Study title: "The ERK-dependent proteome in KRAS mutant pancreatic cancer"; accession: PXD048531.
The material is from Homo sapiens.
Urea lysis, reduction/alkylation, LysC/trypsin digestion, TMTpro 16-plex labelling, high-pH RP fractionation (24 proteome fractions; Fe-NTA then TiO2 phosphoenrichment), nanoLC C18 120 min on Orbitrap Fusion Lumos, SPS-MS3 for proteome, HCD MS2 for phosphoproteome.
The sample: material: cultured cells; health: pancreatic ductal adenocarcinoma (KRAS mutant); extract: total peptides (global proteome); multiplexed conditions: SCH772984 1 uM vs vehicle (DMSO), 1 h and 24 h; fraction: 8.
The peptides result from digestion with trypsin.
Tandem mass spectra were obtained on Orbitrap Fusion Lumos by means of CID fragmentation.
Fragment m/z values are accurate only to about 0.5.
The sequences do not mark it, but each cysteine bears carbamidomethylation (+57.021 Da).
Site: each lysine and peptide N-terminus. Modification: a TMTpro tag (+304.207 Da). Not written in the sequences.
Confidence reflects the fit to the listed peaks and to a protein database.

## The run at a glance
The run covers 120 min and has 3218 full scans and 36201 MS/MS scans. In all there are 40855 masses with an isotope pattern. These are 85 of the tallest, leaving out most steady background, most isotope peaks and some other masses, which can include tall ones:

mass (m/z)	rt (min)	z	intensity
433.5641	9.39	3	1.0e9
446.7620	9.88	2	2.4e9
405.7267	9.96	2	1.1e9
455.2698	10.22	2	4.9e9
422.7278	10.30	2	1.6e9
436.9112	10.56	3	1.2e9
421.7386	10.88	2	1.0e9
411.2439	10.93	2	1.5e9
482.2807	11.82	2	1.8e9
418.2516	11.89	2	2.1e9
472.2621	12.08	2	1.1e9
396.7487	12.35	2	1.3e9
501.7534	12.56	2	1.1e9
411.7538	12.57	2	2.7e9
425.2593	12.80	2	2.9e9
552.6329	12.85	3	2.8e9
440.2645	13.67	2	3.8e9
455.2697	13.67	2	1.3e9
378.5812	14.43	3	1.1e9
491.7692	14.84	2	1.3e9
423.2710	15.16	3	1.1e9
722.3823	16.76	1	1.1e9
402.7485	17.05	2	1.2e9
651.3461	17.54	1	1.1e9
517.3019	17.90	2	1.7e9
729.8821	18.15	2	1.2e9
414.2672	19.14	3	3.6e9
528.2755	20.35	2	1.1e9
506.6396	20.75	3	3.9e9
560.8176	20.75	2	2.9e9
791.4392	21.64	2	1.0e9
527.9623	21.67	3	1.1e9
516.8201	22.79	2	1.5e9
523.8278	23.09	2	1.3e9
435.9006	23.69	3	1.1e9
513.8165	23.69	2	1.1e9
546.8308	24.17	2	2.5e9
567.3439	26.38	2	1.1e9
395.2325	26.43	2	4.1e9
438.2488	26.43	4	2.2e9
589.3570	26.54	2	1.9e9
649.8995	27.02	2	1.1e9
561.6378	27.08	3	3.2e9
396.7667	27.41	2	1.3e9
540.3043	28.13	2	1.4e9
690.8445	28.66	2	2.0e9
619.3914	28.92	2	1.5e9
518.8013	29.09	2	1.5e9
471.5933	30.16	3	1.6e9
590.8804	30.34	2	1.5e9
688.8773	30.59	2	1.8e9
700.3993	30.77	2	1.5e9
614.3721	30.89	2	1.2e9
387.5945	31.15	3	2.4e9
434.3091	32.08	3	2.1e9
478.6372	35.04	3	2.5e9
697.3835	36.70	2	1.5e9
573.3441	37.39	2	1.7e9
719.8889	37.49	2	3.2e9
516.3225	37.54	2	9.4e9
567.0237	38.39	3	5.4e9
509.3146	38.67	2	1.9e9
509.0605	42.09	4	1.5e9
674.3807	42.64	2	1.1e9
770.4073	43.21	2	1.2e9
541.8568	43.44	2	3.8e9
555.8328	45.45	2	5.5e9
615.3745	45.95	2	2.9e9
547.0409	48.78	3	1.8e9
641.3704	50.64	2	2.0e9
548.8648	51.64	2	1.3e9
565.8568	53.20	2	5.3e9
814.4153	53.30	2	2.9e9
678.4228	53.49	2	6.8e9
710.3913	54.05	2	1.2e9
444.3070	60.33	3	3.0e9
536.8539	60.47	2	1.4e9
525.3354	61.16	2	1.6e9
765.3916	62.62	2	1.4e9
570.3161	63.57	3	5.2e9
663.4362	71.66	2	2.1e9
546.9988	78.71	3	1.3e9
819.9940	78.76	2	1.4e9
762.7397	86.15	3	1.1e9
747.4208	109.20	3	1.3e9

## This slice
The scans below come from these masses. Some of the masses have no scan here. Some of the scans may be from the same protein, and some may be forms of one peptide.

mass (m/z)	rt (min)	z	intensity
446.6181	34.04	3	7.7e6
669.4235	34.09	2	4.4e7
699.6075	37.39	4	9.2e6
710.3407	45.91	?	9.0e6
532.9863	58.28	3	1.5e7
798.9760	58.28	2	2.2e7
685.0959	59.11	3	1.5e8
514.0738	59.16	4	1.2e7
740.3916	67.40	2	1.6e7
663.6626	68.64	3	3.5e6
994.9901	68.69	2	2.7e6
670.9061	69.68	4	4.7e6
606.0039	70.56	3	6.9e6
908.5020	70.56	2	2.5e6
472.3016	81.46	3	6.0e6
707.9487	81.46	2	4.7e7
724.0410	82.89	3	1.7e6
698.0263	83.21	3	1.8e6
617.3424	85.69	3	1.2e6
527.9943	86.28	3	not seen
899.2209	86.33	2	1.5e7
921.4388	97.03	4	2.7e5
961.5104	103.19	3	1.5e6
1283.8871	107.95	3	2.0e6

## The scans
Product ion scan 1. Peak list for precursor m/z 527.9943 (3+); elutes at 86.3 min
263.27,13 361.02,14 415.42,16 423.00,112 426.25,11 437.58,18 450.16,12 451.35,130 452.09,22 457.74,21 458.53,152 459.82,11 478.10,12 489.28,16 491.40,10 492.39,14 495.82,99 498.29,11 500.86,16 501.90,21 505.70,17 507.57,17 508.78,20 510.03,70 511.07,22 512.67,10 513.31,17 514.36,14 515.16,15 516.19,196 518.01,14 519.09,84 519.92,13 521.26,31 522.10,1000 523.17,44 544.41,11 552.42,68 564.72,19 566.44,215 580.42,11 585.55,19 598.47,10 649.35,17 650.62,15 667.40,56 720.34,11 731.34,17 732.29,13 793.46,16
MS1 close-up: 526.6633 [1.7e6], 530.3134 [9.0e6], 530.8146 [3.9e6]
Identified fragments: 423.00 b5^2; 451.35 y1; 458.53 b6^2; 516.19 b7^2; 522.10 prec-H2O^3; 552.42 y2; 566.44 b8^2; 667.40 y3
Sequence: LALELADTK - 99%

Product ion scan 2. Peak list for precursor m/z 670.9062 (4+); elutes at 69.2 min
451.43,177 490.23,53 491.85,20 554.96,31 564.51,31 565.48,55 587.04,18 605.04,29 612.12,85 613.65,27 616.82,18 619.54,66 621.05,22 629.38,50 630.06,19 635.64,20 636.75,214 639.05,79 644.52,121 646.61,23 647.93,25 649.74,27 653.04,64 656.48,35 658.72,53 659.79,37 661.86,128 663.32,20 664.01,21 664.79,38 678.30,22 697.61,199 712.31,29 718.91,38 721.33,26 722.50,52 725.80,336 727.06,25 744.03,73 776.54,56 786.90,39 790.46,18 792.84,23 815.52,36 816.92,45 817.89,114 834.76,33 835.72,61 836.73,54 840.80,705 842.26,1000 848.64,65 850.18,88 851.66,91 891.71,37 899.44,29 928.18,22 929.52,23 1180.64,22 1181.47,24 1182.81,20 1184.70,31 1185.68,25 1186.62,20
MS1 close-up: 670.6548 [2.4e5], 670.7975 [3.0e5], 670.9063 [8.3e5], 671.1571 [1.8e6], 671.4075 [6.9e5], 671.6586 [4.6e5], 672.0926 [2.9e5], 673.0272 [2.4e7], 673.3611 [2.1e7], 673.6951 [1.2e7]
Identified fragments: 451.43 y1; 647.93 b6^2; 722.50 y7^2; 776.54 b8^2; 840.80 b9-H2O^2; 850.18 b9^2; 851.66 y9^2
Sequence: KLEEEGEQFVKK - 99%

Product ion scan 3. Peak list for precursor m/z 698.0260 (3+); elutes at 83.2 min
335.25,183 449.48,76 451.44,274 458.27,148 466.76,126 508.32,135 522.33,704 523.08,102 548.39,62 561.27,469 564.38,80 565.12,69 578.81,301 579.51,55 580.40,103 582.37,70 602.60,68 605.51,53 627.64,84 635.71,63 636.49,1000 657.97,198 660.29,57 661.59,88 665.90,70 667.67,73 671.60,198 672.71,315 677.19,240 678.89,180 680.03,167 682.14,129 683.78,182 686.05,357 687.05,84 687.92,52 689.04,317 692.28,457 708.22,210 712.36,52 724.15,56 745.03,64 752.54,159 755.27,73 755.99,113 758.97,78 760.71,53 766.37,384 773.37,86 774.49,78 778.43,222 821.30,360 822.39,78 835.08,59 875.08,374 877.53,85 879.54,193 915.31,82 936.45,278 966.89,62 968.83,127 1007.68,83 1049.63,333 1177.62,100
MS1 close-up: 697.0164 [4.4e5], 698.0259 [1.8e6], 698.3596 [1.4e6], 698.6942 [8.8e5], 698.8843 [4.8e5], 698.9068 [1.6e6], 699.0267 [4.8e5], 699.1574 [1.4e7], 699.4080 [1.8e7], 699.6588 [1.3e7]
Identified fragments: 335.25 y2; 458.27 b5^2; 522.33 b6^2; 561.27 y4; 564.38 b2; 578.81 b7^2; 580.40 y9-H2O^2; 636.49 b8^2; 657.97 y10^2; 660.29 b3-NH3; 692.28 prec-H2O^3; 708.22 y5 or y11^2; 755.99 y12-H2O^2; 766.37 b10^2; 778.43 b4; 821.30 y6; 822.39 y6+i; 879.54 b12^2; 915.31 b5; 936.45 y7; 1049.63 y8; 1177.62 y9
Sequence: MQLTHQLDLFPECR - 99%

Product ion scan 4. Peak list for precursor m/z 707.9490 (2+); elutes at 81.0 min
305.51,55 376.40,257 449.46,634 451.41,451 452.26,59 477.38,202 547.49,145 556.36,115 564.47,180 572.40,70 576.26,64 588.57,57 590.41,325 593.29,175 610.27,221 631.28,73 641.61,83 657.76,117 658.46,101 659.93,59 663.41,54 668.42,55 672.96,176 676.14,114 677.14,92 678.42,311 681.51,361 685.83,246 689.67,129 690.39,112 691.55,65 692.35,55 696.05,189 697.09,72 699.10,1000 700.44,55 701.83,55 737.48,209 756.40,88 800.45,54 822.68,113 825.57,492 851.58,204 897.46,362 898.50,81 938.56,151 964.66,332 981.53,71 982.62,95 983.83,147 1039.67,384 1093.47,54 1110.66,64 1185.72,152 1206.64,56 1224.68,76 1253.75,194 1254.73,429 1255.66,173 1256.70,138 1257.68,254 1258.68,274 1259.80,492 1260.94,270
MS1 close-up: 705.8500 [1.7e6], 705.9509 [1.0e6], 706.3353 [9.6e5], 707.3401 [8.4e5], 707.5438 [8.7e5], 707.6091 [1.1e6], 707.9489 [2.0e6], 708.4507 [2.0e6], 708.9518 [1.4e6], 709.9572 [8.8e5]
Identified fragments: 376.40 b1; 449.46 a2; 451.41 y1; 452.26 y1+i; 477.38 b2; 547.49 y2-NH3; 564.47 y2; 572.40 b3-H2O; 590.41 b3; 678.42 y3; 699.10 prec-H2O^2; 737.48 b4; 825.57 y4; 851.58 b5; 938.56 y5; 964.66 b6; 1039.67 y6
Sequence: ATIFNLK - 99%

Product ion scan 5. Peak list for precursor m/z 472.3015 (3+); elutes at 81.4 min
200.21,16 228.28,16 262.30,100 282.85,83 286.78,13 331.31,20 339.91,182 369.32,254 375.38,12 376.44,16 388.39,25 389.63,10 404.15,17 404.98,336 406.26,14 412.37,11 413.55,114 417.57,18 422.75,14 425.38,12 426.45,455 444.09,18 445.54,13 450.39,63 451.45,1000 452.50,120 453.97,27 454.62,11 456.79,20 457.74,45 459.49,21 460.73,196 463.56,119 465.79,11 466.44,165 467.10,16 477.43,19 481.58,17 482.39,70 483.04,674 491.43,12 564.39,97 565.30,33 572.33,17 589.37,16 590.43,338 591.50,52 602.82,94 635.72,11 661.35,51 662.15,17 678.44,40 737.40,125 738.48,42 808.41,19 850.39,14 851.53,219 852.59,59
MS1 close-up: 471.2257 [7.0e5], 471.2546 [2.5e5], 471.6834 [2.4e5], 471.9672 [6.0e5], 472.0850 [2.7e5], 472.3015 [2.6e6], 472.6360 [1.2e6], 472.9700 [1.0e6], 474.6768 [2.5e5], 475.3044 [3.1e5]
Same neutral mass as scan 4, at another charge and at about the same time. Shared peaks include that scan's b3, b4, b5, y1, y2 and y3.
Identified fragments: 282.85 y2^2; 339.91 y3^2; 369.32 b4^2; 413.55 y4^2; 426.45 b5^2; 451.45 y1; 452.50 y1+i; 466.44 prec-H2O^3; 483.04 b6^2; 564.39 y2; 565.30 y2+i; 590.43 b3; 591.50 b3+i; 661.35 y3-NH3; 662.15 y3-NH3+i; 678.44 y3; 737.40 b4; 738.48 b4+i; 851.53 b5; 852.59 b5+i
Sequence: ATIFNLK - 98%

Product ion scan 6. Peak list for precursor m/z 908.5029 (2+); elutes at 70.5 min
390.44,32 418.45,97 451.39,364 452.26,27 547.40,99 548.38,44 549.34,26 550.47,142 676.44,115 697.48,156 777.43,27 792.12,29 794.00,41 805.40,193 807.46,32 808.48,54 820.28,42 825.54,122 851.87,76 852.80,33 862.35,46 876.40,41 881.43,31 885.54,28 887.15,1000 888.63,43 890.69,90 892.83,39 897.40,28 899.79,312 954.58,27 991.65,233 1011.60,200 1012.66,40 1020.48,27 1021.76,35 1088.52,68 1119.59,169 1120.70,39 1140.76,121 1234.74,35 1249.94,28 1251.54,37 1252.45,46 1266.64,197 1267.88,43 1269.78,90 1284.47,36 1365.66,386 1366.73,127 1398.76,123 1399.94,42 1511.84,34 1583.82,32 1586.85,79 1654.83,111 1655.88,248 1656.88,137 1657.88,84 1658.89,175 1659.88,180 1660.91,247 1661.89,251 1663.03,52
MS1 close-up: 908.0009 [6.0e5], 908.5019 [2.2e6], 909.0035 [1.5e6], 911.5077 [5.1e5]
Identified fragments: 390.44 a1; 418.45 b1; 451.39 y1; 452.26 y1+i; 547.40 b2; 548.38 b2+i; 550.47 y2; 676.44 b3; 697.48 y3; 777.43 a4; 805.40 b4; 807.46 y4-H2O; 808.48 y4-NH3; 825.54 y4; 862.35 b5; 899.79 prec-H2O^2; 954.58 y5; 991.65 b6; 1011.60 y6; 1012.66 y6+i; 1119.59 b7; 1120.70 b7+i; 1140.76 y7; 1266.64 b8; 1269.78 y8; 1365.66 b9; 1366.73 b9+i; 1398.76 y9; 1399.94 y9+i
Sequence: LEEEGEQFVK - 99%

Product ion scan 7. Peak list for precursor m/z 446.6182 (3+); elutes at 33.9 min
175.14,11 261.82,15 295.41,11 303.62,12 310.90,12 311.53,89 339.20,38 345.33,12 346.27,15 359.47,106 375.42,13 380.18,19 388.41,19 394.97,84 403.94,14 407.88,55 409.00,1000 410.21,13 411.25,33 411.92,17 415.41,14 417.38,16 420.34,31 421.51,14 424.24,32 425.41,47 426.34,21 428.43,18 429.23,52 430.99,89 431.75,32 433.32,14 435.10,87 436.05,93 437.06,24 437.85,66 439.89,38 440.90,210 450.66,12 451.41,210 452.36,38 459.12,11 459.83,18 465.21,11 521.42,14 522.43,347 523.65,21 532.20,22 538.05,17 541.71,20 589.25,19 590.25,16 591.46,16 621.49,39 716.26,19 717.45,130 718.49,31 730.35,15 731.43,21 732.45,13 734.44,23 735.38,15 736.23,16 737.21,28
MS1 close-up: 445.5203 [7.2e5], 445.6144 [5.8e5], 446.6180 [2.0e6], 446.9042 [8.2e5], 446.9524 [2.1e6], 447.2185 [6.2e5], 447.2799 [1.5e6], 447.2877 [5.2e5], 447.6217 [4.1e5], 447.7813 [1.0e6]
Identified fragments: 311.53 y3^2; 359.47 b4^2; 409.00 b5^2; 440.90 prec-H2O^3; 451.41 y1; 452.36 y1+i; 522.43 y2; 621.49 y3; 717.45 b4; 718.49 b4+i
Sequence: QVGQVAK - 98%

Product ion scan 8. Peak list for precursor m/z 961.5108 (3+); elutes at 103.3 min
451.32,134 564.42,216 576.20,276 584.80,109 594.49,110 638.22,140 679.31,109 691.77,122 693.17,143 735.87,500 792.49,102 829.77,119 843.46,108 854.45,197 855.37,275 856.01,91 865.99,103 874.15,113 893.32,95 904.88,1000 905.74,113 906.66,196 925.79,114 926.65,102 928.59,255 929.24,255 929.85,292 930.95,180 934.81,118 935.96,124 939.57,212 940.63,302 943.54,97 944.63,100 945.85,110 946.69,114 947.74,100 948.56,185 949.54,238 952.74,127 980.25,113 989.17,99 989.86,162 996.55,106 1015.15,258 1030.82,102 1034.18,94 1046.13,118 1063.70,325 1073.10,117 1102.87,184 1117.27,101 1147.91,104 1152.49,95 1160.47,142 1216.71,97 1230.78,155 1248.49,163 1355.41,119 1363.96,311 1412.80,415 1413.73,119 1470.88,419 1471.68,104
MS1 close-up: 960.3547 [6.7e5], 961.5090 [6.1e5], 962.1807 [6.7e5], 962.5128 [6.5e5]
Identified fragments: 451.32 y1; 564.42 y2; 735.87 y11^2; 792.49 y12^2; 854.45 b5; 906.66 y5; 939.57 a6; 949.54 b6-H2O or y15-H2O^2; 989.17 b16^2; 1015.15 y16^2; 1063.70 b7-H2O or y17-H2O^2; 1102.87 b18^2; 1216.71 b20^2; 1412.80 b10; 1413.73 b10+i; 1470.88 y11
Sequence: GYLTDLNSMIPTHGGDINDIK - 90%

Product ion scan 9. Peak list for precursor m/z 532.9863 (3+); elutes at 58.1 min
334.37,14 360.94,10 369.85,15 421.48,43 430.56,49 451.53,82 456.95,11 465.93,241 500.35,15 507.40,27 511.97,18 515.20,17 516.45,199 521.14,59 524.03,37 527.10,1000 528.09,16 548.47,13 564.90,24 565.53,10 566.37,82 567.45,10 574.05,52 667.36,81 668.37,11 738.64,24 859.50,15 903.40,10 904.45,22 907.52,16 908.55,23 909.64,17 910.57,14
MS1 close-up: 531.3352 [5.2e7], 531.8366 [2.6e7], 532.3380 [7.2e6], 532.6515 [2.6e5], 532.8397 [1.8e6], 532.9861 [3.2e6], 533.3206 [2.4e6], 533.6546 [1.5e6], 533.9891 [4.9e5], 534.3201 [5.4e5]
Identified fragments: 421.48 b6-H2O^2; 430.56 b6^2; 451.53 y1; 465.93 b7^2; 507.40 b8-H2O^2; 516.45 b8^2; 527.10 prec-H2O^3; 564.90 b9-H2O^2; 566.37 y2; 567.45 y2+i; 574.05 b9^2; 667.36 y3; 668.37 y3+i; 738.64 y4
Sequence: SLGPSLATDK - 90%

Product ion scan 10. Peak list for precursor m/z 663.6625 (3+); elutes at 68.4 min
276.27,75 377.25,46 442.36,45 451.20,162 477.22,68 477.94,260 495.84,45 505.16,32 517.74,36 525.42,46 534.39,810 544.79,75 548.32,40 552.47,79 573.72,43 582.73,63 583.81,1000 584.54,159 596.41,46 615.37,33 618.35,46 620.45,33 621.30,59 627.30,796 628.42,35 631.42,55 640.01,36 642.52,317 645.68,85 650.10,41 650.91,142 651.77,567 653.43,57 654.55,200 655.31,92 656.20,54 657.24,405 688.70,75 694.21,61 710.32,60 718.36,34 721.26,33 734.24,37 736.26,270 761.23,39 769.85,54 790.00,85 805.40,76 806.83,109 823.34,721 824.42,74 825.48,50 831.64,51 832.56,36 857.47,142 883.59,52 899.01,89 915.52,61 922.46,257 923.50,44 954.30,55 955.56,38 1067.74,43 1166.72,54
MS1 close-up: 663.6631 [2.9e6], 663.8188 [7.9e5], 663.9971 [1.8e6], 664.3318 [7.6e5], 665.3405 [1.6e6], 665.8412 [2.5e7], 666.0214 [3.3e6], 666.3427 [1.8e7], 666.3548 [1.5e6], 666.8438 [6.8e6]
Identified fragments: 276.27 y2; 377.25 y3; 477.94 b7^2; 534.39 b8^2; 583.81 b9^2; 596.41 b3; 621.30 y5; 627.30 b10^2; 718.36 y6-H2O; 736.26 y6; 805.40 y7-H2O; 806.83 b13^2; 823.34 y7; 824.42 y7+i; 857.47 b14^2; 883.59 b6; 899.01 b15-H2O^2; 922.46 y8; 923.50 y8+i; 1067.74 b8; 1166.72 b9
Sequence: FGSTADALVSDDETTR - 99%

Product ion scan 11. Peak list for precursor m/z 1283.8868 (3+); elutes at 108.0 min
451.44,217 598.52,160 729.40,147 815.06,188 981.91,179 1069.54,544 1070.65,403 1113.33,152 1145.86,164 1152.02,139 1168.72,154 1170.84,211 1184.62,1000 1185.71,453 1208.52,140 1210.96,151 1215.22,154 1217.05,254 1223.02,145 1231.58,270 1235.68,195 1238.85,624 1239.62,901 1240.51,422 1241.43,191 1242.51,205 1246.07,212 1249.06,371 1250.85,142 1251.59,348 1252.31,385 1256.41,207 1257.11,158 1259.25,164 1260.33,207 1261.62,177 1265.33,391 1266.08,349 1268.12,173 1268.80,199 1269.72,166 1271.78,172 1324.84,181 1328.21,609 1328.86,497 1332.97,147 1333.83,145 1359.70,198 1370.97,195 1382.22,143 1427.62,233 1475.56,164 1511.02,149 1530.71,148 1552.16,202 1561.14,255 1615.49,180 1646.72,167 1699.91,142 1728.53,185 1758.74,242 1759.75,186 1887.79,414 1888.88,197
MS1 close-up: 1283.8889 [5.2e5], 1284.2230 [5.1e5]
Identified fragments: 451.44 y1; 598.52 y2; 729.40 y3; 815.06 y11^2; 981.91 y14^2; 1069.54 y6; 1070.65 y6+i; 1184.62 y7; 1185.71 y7+i; 1332.97 b21^2; 1427.62 y9; 1530.71 b11; 1615.49 y26^2; 1699.91 b27^2; 1758.74 b13; 1887.79 b14; 1888.88 b14+i
Sequence: WEGGDSNSDDYDLESDMSNGWDPNEMFK picked at isotope +1 - 85% or WEGGDSNSDDYDLESDMSN[+0.9840]GWDPNEMFK - 5%

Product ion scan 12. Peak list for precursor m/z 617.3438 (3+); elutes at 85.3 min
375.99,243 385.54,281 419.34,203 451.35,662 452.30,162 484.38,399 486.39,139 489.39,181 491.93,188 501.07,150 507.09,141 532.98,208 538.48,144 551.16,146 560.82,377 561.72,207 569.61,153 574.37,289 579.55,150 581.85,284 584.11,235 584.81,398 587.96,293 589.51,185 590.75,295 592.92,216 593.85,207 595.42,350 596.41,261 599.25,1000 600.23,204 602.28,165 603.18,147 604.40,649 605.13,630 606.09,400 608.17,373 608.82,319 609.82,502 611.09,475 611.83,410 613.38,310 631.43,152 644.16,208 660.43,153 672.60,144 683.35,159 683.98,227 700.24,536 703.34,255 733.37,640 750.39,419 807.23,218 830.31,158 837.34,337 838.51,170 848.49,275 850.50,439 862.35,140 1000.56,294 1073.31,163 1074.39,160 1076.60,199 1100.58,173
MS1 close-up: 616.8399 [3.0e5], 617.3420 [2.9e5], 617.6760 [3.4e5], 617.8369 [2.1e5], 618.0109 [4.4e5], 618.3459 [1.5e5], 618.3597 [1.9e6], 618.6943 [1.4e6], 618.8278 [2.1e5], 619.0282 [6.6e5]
Identified fragments: 375.99 y6^2; 419.34 y7^2; 484.38 y4; 489.39 b2; 501.07 y8^2; 574.37 y9^2; 604.40 b3; 613.38 y5; 683.98 b9^2; 733.37 b10^2; 750.39 y6; 837.34 y7; 850.50 b5; 1000.56 y8; 1100.58 b7
Sequence: LADVFYSHEVPLR - 99%

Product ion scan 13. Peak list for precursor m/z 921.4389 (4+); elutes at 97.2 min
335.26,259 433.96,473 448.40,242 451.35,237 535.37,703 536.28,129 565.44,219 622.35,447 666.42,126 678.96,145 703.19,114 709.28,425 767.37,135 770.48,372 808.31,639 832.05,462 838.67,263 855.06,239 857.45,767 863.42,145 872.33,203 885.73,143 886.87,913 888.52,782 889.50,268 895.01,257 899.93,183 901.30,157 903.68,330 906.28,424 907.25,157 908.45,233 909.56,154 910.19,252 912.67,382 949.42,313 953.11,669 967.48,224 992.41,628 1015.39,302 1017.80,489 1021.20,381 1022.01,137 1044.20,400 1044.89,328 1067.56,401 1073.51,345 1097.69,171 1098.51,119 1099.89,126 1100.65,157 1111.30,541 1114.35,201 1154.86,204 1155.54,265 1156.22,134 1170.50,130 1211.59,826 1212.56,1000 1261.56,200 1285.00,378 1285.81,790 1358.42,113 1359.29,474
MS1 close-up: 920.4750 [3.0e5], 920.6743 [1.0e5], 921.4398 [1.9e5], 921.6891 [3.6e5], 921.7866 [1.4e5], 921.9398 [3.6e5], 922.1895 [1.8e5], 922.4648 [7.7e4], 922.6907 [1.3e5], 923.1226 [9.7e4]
Identified fragments: 335.26 y2; 433.96 b2^2; 448.40 y3; 535.37 y4; 536.28 y4+i; 622.35 y5; 709.28 y6; 767.37 b8^2; 832.05 b9^2; 838.67 a2 or y7; 888.52 b10^2; 953.11 b11^2; 967.48 y8; 1017.80 b12^2; 1097.69 b13^2; 1114.35 y9; 1155.54 b14^2; 1211.59 b15^2; 1261.56 y10; 1285.00 b16^2
Sequence: EKPPCNAQELEECDIFFEESSSLCR - 99%

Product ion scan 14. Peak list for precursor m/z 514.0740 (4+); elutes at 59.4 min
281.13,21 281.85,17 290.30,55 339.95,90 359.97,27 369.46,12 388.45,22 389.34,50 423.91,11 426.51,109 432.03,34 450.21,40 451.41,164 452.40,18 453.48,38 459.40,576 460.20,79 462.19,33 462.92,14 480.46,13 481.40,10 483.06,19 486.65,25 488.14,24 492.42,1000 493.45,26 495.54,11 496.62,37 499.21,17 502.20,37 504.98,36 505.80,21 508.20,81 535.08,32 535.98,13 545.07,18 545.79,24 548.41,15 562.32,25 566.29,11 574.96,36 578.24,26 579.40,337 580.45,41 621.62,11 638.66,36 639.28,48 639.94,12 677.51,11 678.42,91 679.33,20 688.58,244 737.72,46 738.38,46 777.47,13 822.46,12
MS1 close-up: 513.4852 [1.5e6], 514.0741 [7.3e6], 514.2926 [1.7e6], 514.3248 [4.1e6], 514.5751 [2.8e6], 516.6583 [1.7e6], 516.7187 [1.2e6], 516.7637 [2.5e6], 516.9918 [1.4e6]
Identified fragments: 339.95 y3^2; 389.34 y4^2; 451.41 y1; 452.40 y1+i; 574.96 b4^2; 579.40 y2; 580.45 y2+i; 678.42 y3; 679.33 y3+i; 688.58 b6^2
Sequence: KWPQQVVQK - 99%

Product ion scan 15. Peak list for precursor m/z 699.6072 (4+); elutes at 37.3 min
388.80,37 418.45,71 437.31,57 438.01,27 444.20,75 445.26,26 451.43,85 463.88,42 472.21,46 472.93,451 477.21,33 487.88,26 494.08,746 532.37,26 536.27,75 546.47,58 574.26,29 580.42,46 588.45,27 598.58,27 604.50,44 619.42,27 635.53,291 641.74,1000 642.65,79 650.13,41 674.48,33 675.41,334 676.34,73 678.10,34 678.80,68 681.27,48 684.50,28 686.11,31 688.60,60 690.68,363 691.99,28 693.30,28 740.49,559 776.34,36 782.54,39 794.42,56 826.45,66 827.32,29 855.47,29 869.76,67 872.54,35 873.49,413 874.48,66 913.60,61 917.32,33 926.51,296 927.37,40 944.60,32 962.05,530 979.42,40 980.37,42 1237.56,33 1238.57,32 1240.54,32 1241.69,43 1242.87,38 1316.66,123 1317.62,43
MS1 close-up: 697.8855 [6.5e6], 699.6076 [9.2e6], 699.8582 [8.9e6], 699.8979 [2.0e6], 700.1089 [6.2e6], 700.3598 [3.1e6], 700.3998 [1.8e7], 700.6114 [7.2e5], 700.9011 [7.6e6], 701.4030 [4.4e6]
Identified fragments: 418.45 b1; 451.43 y1; 472.93 y6^2; 494.08 y11^3; 546.47 b2; 588.45 y2; 641.74 y16^3; 675.41 b3; 676.34 b3+i; 691.99 y10^2; 740.49 y11^2; 826.45 y13^2; 873.49 b5; 874.48 b5+i; 913.60 y15^2; 926.51 b15^2 or y6-H2O; 944.60 y6; 962.05 y16^2; 1316.66 b10; 1317.62 b10+i
Sequence: LQEPTPSSGDPGEHDPASTHK - 99%

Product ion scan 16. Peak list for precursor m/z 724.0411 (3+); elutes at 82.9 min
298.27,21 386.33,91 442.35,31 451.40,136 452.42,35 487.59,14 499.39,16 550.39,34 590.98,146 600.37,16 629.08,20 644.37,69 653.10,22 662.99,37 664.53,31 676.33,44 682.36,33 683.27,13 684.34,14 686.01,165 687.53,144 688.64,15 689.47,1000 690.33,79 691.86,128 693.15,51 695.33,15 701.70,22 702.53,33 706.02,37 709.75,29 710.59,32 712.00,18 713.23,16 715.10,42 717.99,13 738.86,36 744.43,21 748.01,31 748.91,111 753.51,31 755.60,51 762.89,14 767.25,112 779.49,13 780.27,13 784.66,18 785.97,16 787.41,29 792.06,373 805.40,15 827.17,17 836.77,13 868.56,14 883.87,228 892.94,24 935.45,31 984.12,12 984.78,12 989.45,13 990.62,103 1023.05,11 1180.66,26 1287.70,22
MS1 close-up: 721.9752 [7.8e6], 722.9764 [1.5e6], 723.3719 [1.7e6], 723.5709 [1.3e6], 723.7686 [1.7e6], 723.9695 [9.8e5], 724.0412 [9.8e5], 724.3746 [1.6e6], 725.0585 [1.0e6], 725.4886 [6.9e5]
Identified fragments: 386.33 y4; 442.35 y8^2; 590.98 y11^2; 644.37 b9^2; 676.33 b3; 693.15 b10^2; 748.01 y14^2; 787.41 b4-H2O; 883.87 b13-H2O^2 or y8; 990.62 b6; 1180.66 y11; 1287.70 b9
Sequence: EIEEGQPEAPWTLPGGR - 99%

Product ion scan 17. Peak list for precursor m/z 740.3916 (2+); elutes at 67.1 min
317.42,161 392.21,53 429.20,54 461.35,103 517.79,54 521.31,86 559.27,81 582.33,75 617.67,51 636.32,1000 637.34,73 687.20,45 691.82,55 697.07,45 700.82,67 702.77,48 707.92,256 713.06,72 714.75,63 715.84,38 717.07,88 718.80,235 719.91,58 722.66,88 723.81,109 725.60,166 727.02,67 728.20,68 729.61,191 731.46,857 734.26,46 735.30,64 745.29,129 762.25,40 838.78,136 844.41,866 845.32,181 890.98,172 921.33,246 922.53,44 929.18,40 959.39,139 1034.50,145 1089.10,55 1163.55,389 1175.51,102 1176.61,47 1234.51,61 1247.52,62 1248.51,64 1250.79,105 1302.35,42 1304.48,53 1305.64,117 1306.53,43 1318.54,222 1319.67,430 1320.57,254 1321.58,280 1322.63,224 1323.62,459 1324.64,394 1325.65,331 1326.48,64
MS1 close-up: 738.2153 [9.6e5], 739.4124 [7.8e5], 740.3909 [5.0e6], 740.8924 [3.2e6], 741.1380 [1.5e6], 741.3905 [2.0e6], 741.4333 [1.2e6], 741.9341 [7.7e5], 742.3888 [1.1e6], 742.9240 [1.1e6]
Identified fragments: 392.21 b1; 429.20 y4-NH3; 521.31 b2; 559.27 y5; 636.32 b3; 637.34 b3+i; 731.46 prec-H2O^2; 735.30 b4; 745.29 y6; 844.41 y7; 845.32 y7+i; 921.33 b5; 922.53 b5+i; 959.39 y8; 1034.50 b6; 1163.55 b7; 1234.51 b8; 1305.64 b9; 1306.53 b9+i
Sequence: SEDVWLEAAR - 99%

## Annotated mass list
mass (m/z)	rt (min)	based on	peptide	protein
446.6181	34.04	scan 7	QVGQVAK	NUDCD1
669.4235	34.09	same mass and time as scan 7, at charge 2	QVGQVAK	NUDCD1
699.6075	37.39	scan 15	LQEPTPSSGDPGEHDPASTHK	TRIM25
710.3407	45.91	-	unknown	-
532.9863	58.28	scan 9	SLGPSLATDK	TMX1
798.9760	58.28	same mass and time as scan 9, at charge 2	SLGPSLATDK	TMX1
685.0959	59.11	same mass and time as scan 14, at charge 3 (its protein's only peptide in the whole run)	KWPQQVVQK	HMGA2 (rests on one peptide)
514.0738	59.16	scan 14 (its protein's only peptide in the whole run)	KWPQQVVQK	HMGA2 (rests on one peptide)
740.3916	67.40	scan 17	SEDVWLEAAR	PRPF6
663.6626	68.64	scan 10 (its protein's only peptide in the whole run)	FGSTADALVSDDETTR	MIA3 (rests on one peptide)
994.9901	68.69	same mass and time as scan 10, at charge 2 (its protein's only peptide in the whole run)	FGSTADALVSDDETTR	MIA3 (rests on one peptide)
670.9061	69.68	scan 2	KLEEEGEQFVKK	SCP2
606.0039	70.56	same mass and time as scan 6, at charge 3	LEEEGEQFVK	SCP2
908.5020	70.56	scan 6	LEEEGEQFVK	SCP2
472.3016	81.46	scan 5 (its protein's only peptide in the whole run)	ATIFNLK	EIF2A (rests on one peptide)
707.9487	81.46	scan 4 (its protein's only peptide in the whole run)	ATIFNLK	EIF2A (rests on one peptide)
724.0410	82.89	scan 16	EIEEGQPEAPWTLPGGR	SCRIB
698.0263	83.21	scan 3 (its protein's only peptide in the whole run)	MQLTHQLDLFPECR	TPRKB (rests on one peptide)
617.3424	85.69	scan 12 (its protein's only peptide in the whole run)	LADVFYSHEVPLR	UGGT2 (rests on one peptide)
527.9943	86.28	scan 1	LALELADTK	PIBF1
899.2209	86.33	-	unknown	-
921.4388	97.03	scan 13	EKPPCNAQELEECDIFFEESSSLCR	NUDCD1
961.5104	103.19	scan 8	GYLTDLNSMIPTHGGDINDIK	PRPF6
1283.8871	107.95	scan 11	WEGGDSNSDDYDLESDMSNGWDPNEMFK picked at isotope +1	ATXN2L

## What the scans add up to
- Scans 2 and 6: 2 peptides of Sterol carrier protein 2 (SCP2, P22307). These scans cover residues 443-454 of its 547 residues.
- Scans 7 and 13: 2 peptides of NudC domain-containing protein 1 (NUDCD1, Q96RS6). These scans cover residues 398-422 and 538-544 of its 583 residues.
- Scans 8 and 17: 2 peptides of Pre-mRNA-processing factor 6 (PRPF6, O94906). These scans cover residues 272-292 and 342-351 of its 941 residues.